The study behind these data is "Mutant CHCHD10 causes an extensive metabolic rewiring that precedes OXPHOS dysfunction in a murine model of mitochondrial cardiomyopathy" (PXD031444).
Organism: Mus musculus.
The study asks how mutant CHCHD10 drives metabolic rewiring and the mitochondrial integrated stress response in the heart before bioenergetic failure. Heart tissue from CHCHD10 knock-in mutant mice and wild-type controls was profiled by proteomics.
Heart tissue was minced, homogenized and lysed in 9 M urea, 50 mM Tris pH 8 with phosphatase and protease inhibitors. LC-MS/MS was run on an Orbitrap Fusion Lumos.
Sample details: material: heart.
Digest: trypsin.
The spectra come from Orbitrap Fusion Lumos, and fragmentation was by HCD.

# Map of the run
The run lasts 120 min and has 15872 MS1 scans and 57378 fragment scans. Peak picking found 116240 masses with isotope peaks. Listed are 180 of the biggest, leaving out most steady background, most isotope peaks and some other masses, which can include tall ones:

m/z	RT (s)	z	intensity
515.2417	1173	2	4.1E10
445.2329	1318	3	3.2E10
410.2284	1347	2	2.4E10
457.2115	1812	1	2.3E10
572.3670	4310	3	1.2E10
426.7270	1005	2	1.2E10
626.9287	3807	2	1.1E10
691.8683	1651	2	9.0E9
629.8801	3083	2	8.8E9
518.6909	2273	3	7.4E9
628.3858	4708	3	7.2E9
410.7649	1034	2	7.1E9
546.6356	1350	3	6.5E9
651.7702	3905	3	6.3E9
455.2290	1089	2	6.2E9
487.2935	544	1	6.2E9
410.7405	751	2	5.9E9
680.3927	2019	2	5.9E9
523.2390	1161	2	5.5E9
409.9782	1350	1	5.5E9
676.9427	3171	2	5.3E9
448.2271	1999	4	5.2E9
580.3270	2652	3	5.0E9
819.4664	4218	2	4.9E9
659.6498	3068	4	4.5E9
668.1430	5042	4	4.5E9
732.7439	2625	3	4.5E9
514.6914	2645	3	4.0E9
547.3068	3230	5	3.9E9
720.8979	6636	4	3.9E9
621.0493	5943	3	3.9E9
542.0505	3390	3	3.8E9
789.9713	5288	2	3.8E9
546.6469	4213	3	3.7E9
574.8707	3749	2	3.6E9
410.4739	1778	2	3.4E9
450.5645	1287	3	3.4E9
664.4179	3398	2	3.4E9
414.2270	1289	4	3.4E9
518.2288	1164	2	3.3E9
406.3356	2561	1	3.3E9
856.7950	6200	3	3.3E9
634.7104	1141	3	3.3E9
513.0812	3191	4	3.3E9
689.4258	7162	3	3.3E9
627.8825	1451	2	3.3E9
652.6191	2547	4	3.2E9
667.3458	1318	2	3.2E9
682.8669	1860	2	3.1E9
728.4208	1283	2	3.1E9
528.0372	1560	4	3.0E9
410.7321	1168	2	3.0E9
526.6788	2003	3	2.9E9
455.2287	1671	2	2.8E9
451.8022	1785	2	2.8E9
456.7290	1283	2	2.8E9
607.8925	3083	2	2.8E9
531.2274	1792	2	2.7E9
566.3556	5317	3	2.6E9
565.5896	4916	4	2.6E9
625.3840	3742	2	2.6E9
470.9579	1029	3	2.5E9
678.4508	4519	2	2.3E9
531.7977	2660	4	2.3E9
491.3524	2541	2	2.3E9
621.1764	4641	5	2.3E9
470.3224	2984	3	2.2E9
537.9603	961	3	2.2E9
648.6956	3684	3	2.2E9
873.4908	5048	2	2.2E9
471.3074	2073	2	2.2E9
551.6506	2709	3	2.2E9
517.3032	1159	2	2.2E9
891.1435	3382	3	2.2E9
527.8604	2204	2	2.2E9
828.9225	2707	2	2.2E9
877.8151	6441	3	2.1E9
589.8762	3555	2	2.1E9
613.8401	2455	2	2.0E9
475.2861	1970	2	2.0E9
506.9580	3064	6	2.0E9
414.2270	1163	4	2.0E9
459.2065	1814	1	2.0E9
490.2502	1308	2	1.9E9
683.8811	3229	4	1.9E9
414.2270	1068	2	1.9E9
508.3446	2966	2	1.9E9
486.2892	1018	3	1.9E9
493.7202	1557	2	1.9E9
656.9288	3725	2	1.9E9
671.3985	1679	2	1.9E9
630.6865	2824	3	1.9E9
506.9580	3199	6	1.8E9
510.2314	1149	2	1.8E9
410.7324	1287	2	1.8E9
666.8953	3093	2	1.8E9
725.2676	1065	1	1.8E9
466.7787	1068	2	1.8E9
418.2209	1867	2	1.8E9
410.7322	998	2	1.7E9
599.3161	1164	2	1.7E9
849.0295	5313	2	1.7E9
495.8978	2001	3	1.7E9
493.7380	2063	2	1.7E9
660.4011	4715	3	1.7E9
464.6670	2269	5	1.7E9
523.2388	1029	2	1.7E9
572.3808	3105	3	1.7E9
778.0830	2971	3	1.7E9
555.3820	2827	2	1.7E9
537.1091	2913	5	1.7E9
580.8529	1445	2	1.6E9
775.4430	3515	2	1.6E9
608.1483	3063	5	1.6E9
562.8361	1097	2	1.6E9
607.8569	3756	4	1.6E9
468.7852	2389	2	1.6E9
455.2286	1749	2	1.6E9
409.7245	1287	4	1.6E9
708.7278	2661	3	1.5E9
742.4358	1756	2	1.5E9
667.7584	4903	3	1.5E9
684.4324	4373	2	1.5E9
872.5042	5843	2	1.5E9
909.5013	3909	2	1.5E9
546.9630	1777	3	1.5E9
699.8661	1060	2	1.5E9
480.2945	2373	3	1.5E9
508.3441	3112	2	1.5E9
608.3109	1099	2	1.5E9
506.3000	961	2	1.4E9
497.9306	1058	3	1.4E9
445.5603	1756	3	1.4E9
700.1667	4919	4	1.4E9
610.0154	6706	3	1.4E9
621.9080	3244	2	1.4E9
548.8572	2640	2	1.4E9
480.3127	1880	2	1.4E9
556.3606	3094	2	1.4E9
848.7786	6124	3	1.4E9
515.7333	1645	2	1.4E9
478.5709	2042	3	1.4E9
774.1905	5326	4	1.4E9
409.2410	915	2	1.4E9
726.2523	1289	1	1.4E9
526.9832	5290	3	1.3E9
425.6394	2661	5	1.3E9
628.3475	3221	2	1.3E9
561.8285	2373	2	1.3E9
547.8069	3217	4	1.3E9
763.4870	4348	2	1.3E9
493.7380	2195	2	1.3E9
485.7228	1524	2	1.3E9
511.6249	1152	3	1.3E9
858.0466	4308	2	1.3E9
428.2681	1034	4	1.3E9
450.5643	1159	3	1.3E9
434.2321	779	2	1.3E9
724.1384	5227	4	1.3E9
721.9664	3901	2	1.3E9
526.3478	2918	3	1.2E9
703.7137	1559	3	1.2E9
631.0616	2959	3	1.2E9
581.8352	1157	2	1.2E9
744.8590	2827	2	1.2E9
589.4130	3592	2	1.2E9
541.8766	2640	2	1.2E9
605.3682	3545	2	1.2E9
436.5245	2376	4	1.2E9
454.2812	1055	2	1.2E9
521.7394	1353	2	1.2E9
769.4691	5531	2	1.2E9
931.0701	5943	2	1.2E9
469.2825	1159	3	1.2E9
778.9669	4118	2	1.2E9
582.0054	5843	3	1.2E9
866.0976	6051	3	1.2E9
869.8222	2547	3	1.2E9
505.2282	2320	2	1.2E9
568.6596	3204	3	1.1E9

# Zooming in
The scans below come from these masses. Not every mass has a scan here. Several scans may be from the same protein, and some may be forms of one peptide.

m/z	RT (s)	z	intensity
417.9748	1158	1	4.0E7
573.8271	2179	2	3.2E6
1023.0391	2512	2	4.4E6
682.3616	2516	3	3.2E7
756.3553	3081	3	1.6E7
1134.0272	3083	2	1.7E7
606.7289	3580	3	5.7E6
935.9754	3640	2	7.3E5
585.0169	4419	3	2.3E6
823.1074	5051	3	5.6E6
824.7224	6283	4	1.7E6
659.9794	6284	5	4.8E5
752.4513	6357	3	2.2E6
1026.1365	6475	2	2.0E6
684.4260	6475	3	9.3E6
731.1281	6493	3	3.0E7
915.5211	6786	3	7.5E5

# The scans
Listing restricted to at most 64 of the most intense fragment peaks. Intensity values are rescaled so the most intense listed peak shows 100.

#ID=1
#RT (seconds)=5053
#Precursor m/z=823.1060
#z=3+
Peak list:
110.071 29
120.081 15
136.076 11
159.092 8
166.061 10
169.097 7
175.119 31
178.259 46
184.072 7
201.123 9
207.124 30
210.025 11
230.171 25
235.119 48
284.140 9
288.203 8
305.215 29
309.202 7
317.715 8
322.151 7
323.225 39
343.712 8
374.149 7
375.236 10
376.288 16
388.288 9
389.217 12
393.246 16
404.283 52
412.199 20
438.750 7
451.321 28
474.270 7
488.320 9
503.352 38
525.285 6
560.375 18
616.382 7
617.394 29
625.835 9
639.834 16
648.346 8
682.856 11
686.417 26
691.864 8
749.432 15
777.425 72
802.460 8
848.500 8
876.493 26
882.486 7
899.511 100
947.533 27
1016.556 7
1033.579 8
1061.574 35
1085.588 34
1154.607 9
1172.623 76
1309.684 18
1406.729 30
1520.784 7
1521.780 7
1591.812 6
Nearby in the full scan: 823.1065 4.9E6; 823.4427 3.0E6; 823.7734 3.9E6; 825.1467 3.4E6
Marked peaks: 110.071 is H immonium | 159.092 is W immonium | 175.119 is y1 | 201.123 is internal IS | 207.124 is internal PH-CO | 235.119 is internal PH | 284.140 is internal WP | 288.203 is y2 | 305.215 is intact tag | 322.151 is internal PHS | 374.149 is internal VGGC(+57.02) | 375.236 is y3 | 376.288 is a1 | 404.283 is b1 | 412.199 is internal PWQ | 488.320 is y4 | 503.352 is b2 | 525.285 is internal PWQI | 560.375 is b3 | 616.382 is y5 | 617.394 is b4 | 639.834 is b10-NH3++ | 648.346 is b10++ | 682.856 is b11-H2O++ | 691.864 is b11++ | 749.432 is a5 | 777.425 is b5 | 802.460 is y6 | 848.500 is a6 | 876.493 is b6 | 882.486 is y7-NH3 | 899.511 is y7 | 947.533 is b7 | 1033.579 is a8 | 1061.574 is b8 | 1085.588 is y8 | 1154.607 is y9-H2O | 1172.623 is y9 | 1309.684 is y10 | 1406.729 is y11 | 1520.784 is y12 | 1521.780 is y12 13C | 1591.812 is y13
Interpretation: (+304.21)-VVGGC(+57.02)VANPHSWPWQISLR
Chance of being right: 0.99
Protein: Plasminogen (Plg, P20918)

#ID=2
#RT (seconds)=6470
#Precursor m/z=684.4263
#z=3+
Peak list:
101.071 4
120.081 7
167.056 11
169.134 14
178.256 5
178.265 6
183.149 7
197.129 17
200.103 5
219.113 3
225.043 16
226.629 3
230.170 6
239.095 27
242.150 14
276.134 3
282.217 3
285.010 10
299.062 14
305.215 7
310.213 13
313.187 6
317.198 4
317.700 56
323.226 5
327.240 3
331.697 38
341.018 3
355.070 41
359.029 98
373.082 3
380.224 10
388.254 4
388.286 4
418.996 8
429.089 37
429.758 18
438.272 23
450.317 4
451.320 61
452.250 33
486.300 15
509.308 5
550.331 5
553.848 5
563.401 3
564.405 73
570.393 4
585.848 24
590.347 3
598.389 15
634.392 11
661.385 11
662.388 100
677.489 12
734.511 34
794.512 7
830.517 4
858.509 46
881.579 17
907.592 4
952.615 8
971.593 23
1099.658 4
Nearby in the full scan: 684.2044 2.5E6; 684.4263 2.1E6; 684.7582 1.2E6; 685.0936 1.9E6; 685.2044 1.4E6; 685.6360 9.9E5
Marked peaks: 101.071 is Q immonium | 120.081 is F immonium | 276.134 is internal AFG | 305.215 is intact tag | 310.213 is internal IPV | 313.187 is internal IQA | 438.272 is internal PVIQ | 451.320 is y1 | 452.250 is b1 | 509.308 is internal PVIQA | 564.405 is y2 | 598.389 is b3-CH4SO | 634.392 is a3 | 662.388 is b3 | 677.489 is y3 | 734.511 is y4 | 794.512 is b5-CH4SO | 830.517 is a5 | 858.509 is b5 | 881.579 is y5 | 907.592 is b6-CH4SO | 952.615 is y6 | 971.593 is b6 | 1099.658 is b7
Interpretation: (+304.21)-M(+15.99)PIPVIQAFGILK(+304.21)
Chance of being right: 0.99
Protein: Fumarate hydratase, mitochondrial (Fh, P97807)

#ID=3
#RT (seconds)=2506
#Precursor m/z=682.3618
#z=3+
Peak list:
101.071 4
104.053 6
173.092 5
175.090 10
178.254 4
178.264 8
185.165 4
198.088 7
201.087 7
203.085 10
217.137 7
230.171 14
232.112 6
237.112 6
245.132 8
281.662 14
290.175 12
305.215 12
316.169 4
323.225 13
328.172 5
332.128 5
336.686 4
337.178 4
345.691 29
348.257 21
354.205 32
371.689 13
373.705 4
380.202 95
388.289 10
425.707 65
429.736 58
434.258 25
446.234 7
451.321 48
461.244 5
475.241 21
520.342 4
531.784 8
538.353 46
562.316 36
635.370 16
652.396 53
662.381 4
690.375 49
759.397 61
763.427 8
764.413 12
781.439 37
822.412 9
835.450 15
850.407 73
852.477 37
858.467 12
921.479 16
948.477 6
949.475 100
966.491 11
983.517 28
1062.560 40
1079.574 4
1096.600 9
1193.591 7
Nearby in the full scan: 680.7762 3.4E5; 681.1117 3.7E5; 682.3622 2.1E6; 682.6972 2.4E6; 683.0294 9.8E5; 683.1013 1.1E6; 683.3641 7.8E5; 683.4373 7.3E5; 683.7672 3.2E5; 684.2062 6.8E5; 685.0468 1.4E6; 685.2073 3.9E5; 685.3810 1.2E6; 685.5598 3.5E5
Marked peaks: 101.071 is Q immonium | 104.053 is M immonium | 173.092 is internal AE-CO | 175.090 is internal MA-CO | 201.087 is internal AE | 203.085 is internal MA | 217.137 is internal IM-CO | 245.132 is internal IM | 305.215 is intact tag | 316.169 is internal IMA | 332.128 is internal MAE | 434.258 is b1 | 451.321 is y1 | 520.342 is y2-H2O | 538.353 is y2 | 562.316 is b2 | 635.370 is y3-NH3 | 652.396 is y3 | 662.381 is a3 | 690.375 is b3 | 763.427 is y4-H2O | 764.413 is y4-NH3 | 781.439 is y4 | 822.412 is a4 | 835.450 is y5-NH3 | 850.407 is b4 | 852.477 is y5 | 921.479 is a5 | 949.475 is b5 | 966.491 is y6-NH3 | 983.517 is y6 | 1062.560 is b6 | 1079.574 is y7-NH3 | 1096.600 is y7 | 1193.591 is b7
Interpretation: (+304.21)-EQQC(+57.02)VIMAENSK(+304.21)
Chance of being right: 0.99
Protein: Plasminogen (Plg, P20918)

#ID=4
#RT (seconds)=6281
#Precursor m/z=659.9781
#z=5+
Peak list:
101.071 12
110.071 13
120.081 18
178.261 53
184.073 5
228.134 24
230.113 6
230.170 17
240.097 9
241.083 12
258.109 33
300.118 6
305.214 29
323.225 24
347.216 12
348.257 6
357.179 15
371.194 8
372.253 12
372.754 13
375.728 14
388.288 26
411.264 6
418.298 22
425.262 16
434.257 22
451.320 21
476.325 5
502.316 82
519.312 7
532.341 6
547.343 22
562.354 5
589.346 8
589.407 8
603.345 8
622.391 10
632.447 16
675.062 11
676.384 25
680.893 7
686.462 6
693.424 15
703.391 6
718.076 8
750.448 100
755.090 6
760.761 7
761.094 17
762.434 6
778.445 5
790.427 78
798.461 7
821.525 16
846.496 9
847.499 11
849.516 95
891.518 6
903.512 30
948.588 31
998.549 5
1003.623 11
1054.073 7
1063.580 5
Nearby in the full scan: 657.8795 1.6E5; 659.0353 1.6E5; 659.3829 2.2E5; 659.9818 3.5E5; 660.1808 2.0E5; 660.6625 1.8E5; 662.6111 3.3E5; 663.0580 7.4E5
Marked peaks: 101.071 is Q immonium | 305.214 is intact tag | 357.179 is internal LEN | 371.194 is internal IQE | 434.257 is b1 | 451.320 is y1 | 502.316 is y6++ | 547.343 is b2 | 589.407 is y2-H2O | 675.062 is y12+++ | 676.384 is b3 | 680.893 is y9++ | 718.076 is y13+++ | 760.761 is y14+++ | 761.094 is y14+++ 13C | 762.434 is a4 | 790.427 is b4 | 798.461 is y15+++ | 903.512 is b5 | 1003.623 is y6
Interpretation: (+304.21)-ELENIIQETEK(+304.21)ELDPEGLRK(+304.21)
Chance of being right: 0.99
Protein: Protein OS-9 (Os9, Q8K2C7)

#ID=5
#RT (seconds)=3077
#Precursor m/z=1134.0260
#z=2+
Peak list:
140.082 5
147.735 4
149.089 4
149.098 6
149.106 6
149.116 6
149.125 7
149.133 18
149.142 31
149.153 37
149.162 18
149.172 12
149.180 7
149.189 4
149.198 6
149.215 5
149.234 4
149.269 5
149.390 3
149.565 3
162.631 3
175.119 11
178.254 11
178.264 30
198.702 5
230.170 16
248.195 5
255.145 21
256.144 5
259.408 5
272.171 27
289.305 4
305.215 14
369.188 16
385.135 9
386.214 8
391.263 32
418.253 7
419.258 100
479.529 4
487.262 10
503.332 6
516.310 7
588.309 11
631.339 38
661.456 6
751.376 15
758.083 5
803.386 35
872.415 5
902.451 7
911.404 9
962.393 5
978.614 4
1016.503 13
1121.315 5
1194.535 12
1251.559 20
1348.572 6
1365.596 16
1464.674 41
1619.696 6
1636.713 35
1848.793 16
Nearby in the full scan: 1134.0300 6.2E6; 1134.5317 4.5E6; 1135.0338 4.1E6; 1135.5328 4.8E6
Marked peaks: 175.119 is y1 | 255.145 is y2-NH3 | 272.171 is y2 | 305.215 is intact tag | 369.188 is y3-NH3 | 385.135 is internal PDGD | 386.214 is y3 | 391.263 is a1 | 419.258 is b1 | 487.262 is y4 | 516.310 is b2 | 588.309 is y5 | 631.339 is b3 | 751.376 is y6 | 803.386 is b5 | 902.451 is b6 | 911.404 is y7 | 1016.503 is b7 | 1194.535 is y9 | 1251.559 is y10 | 1348.572 is y11-NH3 | 1365.596 is y11 | 1464.674 is y12 | 1619.696 is y14-NH3 | 1636.713 is y14 | 1848.793 is y16
Interpretation: (+304.21)-NPDGDVNGPWC(+57.02)YTTNPR
Chance of being right: 0.99
Protein: Plasminogen (Plg, P20918)

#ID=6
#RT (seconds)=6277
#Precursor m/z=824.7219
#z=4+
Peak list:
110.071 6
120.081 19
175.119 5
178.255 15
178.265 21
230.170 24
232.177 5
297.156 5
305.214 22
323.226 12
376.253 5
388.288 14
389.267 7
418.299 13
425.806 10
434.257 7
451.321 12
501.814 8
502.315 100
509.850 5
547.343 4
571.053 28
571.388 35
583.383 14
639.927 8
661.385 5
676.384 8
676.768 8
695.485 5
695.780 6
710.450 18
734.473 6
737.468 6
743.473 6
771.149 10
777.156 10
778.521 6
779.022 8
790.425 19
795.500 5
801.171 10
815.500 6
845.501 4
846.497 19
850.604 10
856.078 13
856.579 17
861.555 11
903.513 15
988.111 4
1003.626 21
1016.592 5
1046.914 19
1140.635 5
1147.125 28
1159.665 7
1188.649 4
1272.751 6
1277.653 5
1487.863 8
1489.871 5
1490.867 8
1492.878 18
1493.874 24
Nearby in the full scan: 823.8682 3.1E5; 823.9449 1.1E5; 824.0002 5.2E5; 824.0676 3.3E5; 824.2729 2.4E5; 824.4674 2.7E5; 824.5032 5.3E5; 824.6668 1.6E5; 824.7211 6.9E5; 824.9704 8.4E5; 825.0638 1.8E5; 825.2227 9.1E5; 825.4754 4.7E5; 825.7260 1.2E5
Same neutral mass as scan 4, in a different charge state and at about the same time. Shared peaks include that scan's b1, b2, b3, b4, b5, y1, y6 and y6++.
Marked peaks: 305.214 is intact tag | 389.267 is y4++ | 434.257 is b1 | 451.321 is y1 | 502.315 is y6++ | 547.343 is b2 | 676.384 is b3 | 790.425 is b4 | 903.513 is b5 | 1003.626 is y6 | 1016.592 is b6 | 1140.635 is y14++ | 1147.125 is b14++
Interpretation: (+304.21)-ELENIIQETEK(+304.21)ELDPEGLRK(+304.21)
Chance of being right: 0.90
Protein: Protein OS-9 (Os9, Q8K2C7)

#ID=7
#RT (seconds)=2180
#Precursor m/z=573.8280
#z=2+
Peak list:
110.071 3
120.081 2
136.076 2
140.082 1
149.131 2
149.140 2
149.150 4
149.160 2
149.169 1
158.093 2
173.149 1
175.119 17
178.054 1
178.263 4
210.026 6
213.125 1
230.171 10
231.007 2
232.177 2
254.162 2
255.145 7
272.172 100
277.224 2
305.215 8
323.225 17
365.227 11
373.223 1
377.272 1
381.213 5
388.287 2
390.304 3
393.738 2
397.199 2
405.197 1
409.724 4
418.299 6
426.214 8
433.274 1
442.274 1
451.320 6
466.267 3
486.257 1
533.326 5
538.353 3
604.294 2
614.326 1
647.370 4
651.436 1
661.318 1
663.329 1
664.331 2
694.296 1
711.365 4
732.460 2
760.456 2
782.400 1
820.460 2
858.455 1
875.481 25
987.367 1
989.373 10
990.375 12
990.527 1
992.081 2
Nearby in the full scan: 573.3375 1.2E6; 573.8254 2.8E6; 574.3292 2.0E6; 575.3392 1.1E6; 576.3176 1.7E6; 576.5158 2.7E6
Marked peaks: 158.093 is y1-NH3 | 175.119 is y1 | 254.162 is y2-H2O | 255.145 is y2-NH3 | 272.172 is y2 | 305.215 is intact tag | 390.304 is a1 | 418.299 is b1 | 533.326 is b2 | 614.326 is y5 | 647.370 is b3 | 732.460 is a4 | 760.456 is b4 | 858.455 is b5-NH3 | 875.481 is b5
Interpretation: (+304.21)-IDNLDPR
Chance of being right: 0.98
Protein: Constitutive coactivator of PPAR-gamma-like protein 1 (FAM120A, Q6A0A9)

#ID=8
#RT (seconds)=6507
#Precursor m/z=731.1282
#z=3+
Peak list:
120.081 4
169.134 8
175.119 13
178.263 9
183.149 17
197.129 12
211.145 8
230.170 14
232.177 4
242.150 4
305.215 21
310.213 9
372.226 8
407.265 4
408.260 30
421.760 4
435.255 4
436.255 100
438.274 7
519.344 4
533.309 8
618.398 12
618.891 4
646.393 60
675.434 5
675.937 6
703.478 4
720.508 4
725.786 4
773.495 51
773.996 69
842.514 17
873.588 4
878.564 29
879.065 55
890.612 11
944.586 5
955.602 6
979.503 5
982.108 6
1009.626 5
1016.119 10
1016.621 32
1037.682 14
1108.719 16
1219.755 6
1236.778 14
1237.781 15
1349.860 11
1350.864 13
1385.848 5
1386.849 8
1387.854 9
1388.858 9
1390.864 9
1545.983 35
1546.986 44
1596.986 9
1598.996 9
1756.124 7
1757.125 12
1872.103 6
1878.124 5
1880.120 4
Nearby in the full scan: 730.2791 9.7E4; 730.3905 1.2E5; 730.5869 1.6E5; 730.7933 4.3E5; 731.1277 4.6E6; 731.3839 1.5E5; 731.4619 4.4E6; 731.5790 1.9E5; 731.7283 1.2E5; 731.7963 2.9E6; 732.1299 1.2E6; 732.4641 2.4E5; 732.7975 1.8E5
Marked peaks: 120.081 is F immonium | 169.134 is internal PV-CO | 175.119 is y1 | 183.149 is internal PI-CO | 197.129 is internal PV | 211.145 is internal PI | 242.150 is internal IQ | 305.215 is intact tag | 310.213 is internal IPV | 407.265 is internal PIPV | 408.260 is a1 | 436.255 is b1 | 438.274 is internal PVIQ | 519.344 is y6++ | 533.309 is b2 | 618.398 is a3 | 618.891 is y8++ | 646.393 is b3 | 675.434 is y9++ | 675.937 is y9++ 13C | 703.478 is y3-NH3 | 720.508 is y3 | 773.495 is y11++ | 773.996 is y11++ 13C | 842.514 is b5 | 873.588 is y5-NH3 | 878.564 is y13++ | 879.065 is y13++ 13C | 890.612 is y5 | 955.602 is b6 | 1037.682 is y6 | 1108.719 is y7 | 1219.755 is y8-NH3 | 1236.778 is y8 | 1237.781 is y8 13C | 1349.860 is y9 | 1350.864 is y9 13C | 1545.983 is y11 | 1546.986 is y11 13C | 1756.124 is y13 | 1757.125 is y13 13C
Interpretation: (+304.21)-MPIPVIQAFGILK(+304.21)R
Chance of being right: 0.99
Protein: Fumarate hydratase, mitochondrial (Fh, P97807)

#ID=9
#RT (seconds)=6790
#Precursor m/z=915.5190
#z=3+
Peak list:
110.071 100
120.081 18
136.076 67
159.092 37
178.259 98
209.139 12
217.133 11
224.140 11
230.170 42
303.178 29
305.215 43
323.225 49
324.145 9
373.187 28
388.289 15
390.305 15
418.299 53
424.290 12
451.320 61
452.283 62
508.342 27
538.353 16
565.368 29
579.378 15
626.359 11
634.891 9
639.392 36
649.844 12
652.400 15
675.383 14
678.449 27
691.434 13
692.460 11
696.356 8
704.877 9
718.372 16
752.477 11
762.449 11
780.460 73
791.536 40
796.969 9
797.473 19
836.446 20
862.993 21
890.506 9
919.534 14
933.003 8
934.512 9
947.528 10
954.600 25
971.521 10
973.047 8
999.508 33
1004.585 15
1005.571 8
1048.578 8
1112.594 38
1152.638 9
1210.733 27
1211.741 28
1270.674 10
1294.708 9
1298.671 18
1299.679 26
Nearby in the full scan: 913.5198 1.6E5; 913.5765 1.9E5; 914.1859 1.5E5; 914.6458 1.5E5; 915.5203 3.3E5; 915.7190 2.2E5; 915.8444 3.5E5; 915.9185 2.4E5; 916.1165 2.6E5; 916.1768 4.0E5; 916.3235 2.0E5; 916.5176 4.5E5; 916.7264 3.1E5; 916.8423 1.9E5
Marked peaks: 110.071 is H immonium | 120.081 is F immonium | 136.076 is Y immonium | 159.092 is W immonium | 305.215 is intact tag | 424.290 is a1 | 451.320 is y1 | 452.283 is b1 | 538.353 is y2 | 639.392 is y3 | 718.372 is b9++ | 752.477 is y4 | 836.446 is b5 | 971.521 is a6 | 999.508 is b6 | 1112.594 is b7 | 1210.733 is y8 | 1211.741 is y8 13C | 1270.674 is a8 | 1298.671 is b8 | 1299.679 is b8 13C
Interpretation: (+304.21)-FPETGYLWHVPLTFITSK(+304.21)
Chance of being right: 0.99
Protein: Endoplasmic reticulum aminopeptidase 1 (Erap1, Q9EQH2)

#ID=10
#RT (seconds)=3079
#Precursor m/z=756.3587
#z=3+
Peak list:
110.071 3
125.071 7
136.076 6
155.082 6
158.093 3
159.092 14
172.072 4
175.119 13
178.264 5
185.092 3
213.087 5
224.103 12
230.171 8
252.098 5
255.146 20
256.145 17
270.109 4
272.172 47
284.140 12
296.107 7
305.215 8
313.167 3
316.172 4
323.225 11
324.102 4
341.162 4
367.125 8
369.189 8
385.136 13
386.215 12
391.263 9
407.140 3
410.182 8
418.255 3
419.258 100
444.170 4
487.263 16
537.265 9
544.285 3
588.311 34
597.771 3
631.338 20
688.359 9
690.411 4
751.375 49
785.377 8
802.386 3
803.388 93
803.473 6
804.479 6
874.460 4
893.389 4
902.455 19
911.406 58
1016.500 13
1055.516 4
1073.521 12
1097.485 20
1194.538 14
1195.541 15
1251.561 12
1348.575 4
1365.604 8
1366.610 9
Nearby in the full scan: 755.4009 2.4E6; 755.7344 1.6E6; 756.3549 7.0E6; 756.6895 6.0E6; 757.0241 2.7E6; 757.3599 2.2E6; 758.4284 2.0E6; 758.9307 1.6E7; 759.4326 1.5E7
Same neutral mass as scan 5, in a different charge state and at about the same time. Shared peaks include scan 5's y3, y4, y5, y6, y7, y9, y10 and y11.
Marked peaks: 136.076 is Y immonium | 155.082 is internal GP | 158.093 is y1-NH3 | 159.092 is W immonium | 172.072 is internal NG | 175.119 is y1 | 185.092 is internal PD-CO | 213.087 is internal PD | 255.146 is y2-NH3 | 256.145 is internal PW-CO | 270.109 is internal PDG | 272.172 is y2 | 284.140 is internal PW | 296.107 is internal C(+57.02)Y-CO | 305.215 is intact tag | 324.102 is internal C(+57.02)Y | 341.162 is internal GPW | 369.189 is y3-NH3 | 385.136 is internal PDGD | 386.215 is y3 | 391.263 is a1 | 419.258 is b1 | 444.170 is internal PWC(+57.02) | 487.263 is y4 | 588.311 is y5 | 597.771 is y9++ | 631.338 is b3 | 688.359 is b4 | 751.375 is y6 | 785.377 is b5-H2O | 803.388 is b5 | 874.460 is a6 | 893.389 is y7-H2O | 902.455 is b6 | 911.406 is y7 | 1016.500 is b7 | 1055.516 is b8-H2O | 1073.521 is b8 | 1097.485 is y8 | 1194.538 is y9 | 1195.541 is y9 13C | 1251.561 is y10 | 1348.575 is y11-NH3 | 1365.604 is y11 | 1366.610 is y11 13C
Interpretation: (+304.21)-NPDGDVNGPWC(+57.02)YTTNPR
Chance of being right: 0.99
Protein: Plasminogen (Plg, P20918)

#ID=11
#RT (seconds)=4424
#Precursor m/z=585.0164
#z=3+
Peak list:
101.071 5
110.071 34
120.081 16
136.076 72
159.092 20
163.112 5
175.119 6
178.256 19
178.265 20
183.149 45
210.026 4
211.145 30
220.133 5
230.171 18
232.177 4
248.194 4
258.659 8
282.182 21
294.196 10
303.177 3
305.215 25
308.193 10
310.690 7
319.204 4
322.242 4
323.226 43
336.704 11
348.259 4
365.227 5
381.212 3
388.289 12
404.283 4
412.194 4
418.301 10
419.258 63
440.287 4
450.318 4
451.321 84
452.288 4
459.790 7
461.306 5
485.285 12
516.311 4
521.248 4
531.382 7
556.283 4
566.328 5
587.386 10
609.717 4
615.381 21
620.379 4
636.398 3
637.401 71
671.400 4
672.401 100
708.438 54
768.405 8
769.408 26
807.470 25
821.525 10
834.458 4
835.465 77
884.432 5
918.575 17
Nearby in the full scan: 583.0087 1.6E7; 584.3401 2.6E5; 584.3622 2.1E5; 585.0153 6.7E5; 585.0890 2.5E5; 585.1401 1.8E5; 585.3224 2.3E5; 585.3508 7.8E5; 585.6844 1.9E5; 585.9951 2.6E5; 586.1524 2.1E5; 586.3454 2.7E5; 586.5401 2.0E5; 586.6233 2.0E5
Marked peaks: 136.076 is Y immonium | 159.092 is W immonium | 183.149 is internal PL-CO | 211.145 is internal PL | 282.182 is internal PLA | 305.215 is intact tag | 310.690 is y2-NH3++ | 319.204 is y2++ | 419.258 is b1 | 451.321 is y1 | 459.790 is y5++ | 516.311 is b2 | 587.386 is a3 | 615.381 is b3 | 620.379 is y2-NH3 | 637.401 is y2 | 672.401 is b4 | 708.438 is y3 | 807.470 is a5 | 821.525 is y4 | 835.465 is b5 | 918.575 is y5
Interpretation: (+304.21)-NPVGYPLAWK(+304.21)
Chance of being right: 0.99
Protein: Endoplasmic reticulum aminopeptidase 1 (Erap1, Q9EQH2)

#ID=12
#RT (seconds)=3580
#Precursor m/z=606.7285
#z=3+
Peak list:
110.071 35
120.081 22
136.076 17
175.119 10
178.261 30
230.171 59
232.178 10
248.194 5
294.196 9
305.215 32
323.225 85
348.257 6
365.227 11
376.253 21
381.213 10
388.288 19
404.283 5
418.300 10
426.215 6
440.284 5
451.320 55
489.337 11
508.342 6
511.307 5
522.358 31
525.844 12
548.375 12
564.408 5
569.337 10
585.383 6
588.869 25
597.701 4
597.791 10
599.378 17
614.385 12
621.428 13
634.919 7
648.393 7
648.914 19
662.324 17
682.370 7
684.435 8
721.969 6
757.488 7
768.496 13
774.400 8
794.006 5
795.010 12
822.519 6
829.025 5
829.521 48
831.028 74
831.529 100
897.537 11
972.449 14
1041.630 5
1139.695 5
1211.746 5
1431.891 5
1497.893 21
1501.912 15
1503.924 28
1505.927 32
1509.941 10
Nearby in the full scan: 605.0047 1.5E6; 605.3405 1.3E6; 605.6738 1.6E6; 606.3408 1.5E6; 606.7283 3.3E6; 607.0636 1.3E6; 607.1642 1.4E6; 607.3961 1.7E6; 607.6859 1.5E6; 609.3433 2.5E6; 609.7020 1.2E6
Marked peaks: 120.081 is F immonium | 305.215 is intact tag | 348.257 is a1 | 376.253 is b1 | 451.320 is y1 | 489.337 is b2 | 522.358 is y2 | 525.844 is b4++ | 599.378 is b5++ | 621.428 is y3 | 648.914 is b6++ | 684.435 is b7++ | 721.969 is y7++ | 768.496 is y4 | 897.537 is y5
Interpretation: (+304.21)-ALK(+304.21)EFVAK(+304.21)
Chance of being right: 0.99
Protein: NEDD8-activating enzyme E1 regulatory subunit (Nae1, Q8VBW6)

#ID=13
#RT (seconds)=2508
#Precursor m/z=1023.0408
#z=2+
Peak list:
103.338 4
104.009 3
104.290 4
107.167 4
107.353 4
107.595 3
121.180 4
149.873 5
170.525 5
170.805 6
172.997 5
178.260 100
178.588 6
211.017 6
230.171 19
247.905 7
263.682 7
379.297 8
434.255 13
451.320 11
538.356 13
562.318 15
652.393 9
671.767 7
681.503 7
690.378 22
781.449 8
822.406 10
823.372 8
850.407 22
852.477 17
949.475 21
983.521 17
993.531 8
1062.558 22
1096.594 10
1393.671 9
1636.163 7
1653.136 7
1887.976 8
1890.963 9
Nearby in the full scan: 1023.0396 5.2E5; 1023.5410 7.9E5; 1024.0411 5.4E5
Same neutral mass as scan 3, at another charge and at about the same time. Recurring here: scan 3's b6, y1, y2, y3, y4, y5, y6 and y7.
Marked peaks: 434.255 is b1 | 451.320 is y1 | 538.356 is y2 | 562.318 is b2 | 652.393 is y3 | 690.378 is b3 | 781.449 is y4 | 822.406 is a4 | 850.407 is b4 | 852.477 is y5 | 949.475 is b5 | 983.521 is y6 | 1062.558 is b6 | 1096.594 is y7 | 1393.671 is b9
Interpretation: (+304.21)-EQQC(+57.02)VIMAENSK(+304.21)
Chance of being right: 0.99
Protein: Plasminogen (Plg, P20918)

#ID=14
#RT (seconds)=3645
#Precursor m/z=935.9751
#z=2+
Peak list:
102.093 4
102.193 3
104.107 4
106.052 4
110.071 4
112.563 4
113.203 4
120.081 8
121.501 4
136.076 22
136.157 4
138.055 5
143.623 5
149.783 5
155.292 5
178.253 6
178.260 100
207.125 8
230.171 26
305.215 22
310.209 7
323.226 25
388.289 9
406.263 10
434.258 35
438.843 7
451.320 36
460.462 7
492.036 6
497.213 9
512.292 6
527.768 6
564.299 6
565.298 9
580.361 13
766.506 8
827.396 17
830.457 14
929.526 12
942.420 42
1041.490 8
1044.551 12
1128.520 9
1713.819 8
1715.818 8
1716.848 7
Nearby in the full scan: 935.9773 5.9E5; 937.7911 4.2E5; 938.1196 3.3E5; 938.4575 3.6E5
Marked peaks: 120.081 is F immonium | 136.076 is Y immonium | 305.215 is intact tag | 406.263 is a1 | 434.258 is b1 | 451.320 is y1 | 565.298 is b2 | 580.361 is y2 | 827.396 is b4 | 830.457 is y4 | 929.526 is y5 | 942.420 is b5 | 1041.490 is b6 | 1044.551 is y6 | 1128.520 is b7
Interpretation: (+304.21)-EMFDDVSYEK(+304.21)
Chance of being right: 0.99
Protein: Endoplasmic reticulum aminopeptidase 1 (Erap1, Q9EQH2)

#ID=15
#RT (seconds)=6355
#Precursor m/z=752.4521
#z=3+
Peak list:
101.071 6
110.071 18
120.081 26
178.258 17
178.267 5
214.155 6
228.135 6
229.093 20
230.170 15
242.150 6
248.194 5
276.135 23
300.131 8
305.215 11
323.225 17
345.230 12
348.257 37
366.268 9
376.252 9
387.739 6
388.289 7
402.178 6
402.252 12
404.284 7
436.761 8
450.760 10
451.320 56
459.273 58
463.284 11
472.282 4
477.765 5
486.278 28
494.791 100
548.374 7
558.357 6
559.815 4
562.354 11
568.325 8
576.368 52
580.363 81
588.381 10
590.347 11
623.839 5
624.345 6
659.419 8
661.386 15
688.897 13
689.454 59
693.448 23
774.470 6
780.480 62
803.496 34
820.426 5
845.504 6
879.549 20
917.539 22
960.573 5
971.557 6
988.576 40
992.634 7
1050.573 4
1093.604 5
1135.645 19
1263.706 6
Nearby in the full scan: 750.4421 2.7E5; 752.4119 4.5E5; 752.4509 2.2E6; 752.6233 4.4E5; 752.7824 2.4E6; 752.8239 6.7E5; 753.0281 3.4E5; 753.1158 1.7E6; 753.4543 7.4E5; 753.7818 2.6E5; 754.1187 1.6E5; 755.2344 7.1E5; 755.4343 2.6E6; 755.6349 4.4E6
Marked peaks: 101.071 is Q immonium | 120.081 is F immonium | 214.155 is internal QL-CO | 228.135 is internal IN | 229.093 is internal NN | 242.150 is internal QL | 276.135 is internal FQ | 300.131 is internal NNA | 305.215 is intact tag | 348.257 is a1 | 376.252 is b1 | 451.320 is y1 | 463.284 is b2 | 548.374 is a3 | 558.357 is b3-H2O | 562.354 is y2-H2O | 576.368 is b3 | 580.363 is y2 | 661.386 is y9-NH3++ | 689.454 is b4 | 693.448 is y3 | 780.480 is y4 | 803.496 is b5 | 879.549 is y5 | 917.539 is b6 | 971.557 is b7-NH3 | 988.576 is b7 | 992.634 is y6 | 1135.645 is b8 | 1263.706 is b9
Interpretation: (+304.21)-ASLINNAFQLVSIEK(+304.21)
Chance of being right: 0.99
Protein: Endoplasmic reticulum aminopeptidase 1 (Erap1, Q9EQH2)

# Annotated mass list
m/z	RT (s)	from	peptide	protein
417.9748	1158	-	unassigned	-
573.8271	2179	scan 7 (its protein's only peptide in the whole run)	(+304.21)-IDNLDPR	FAM120A (rests on one peptide)
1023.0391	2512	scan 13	(+304.21)-EQQC(+57.02)VIMAENSK(+304.21)	Plg
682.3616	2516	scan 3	(+304.21)-EQQC(+57.02)VIMAENSK(+304.21)	Plg
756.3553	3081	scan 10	(+304.21)-NPDGDVNGPWC(+57.02)YTTNPR	Plg
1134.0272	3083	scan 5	(+304.21)-NPDGDVNGPWC(+57.02)YTTNPR	Plg
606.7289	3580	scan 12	(+304.21)-ALK(+304.21)EFVAK(+304.21)	Nae1
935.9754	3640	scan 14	(+304.21)-EMFDDVSYEK(+304.21)	Erap1
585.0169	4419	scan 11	(+304.21)-NPVGYPLAWK(+304.21)	Erap1
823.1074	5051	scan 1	(+304.21)-VVGGC(+57.02)VANPHSWPWQISLR	Plg
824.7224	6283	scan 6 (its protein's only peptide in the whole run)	(+304.21)-ELENIIQETEK(+304.21)ELDPEGLRK(+304.21)	Os9 (rests on one peptide)
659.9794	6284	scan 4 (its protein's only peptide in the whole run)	(+304.21)-ELENIIQETEK(+304.21)ELDPEGLRK(+304.21)	Os9 (rests on one peptide)
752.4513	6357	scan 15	(+304.21)-ASLINNAFQLVSIEK(+304.21)	Erap1
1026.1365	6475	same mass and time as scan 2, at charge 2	(+304.21)-M(+15.99)PIPVIQAFGILK(+304.21)	Fh
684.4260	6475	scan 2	(+304.21)-M(+15.99)PIPVIQAFGILK(+304.21)	Fh
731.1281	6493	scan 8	(+304.21)-MPIPVIQAFGILK(+304.21)R	Fh
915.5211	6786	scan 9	(+304.21)-FPETGYLWHVPLTFITSK(+304.21)	Erap1

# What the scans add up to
- Scans 1, 3, 5, 10 and 13: 3 peptides of Plasminogen (Plg, P20918). These scans cover residues 70-81, 533-549 and 582-600 of its 812 residues.
- Scans 2 and 8: 2 peptides of Fumarate hydratase, mitochondrial (Fh, P97807). These scans cover residues 85-98 of its 507 residues.
- Scans 9, 11, 14 and 15: 4 peptides of Endoplasmic reticulum aminopeptidase 1 (Erap1, Q9EQH2). These scans cover residues 420-429, 545-562, 626-640 and 831-840 of its 930 residues.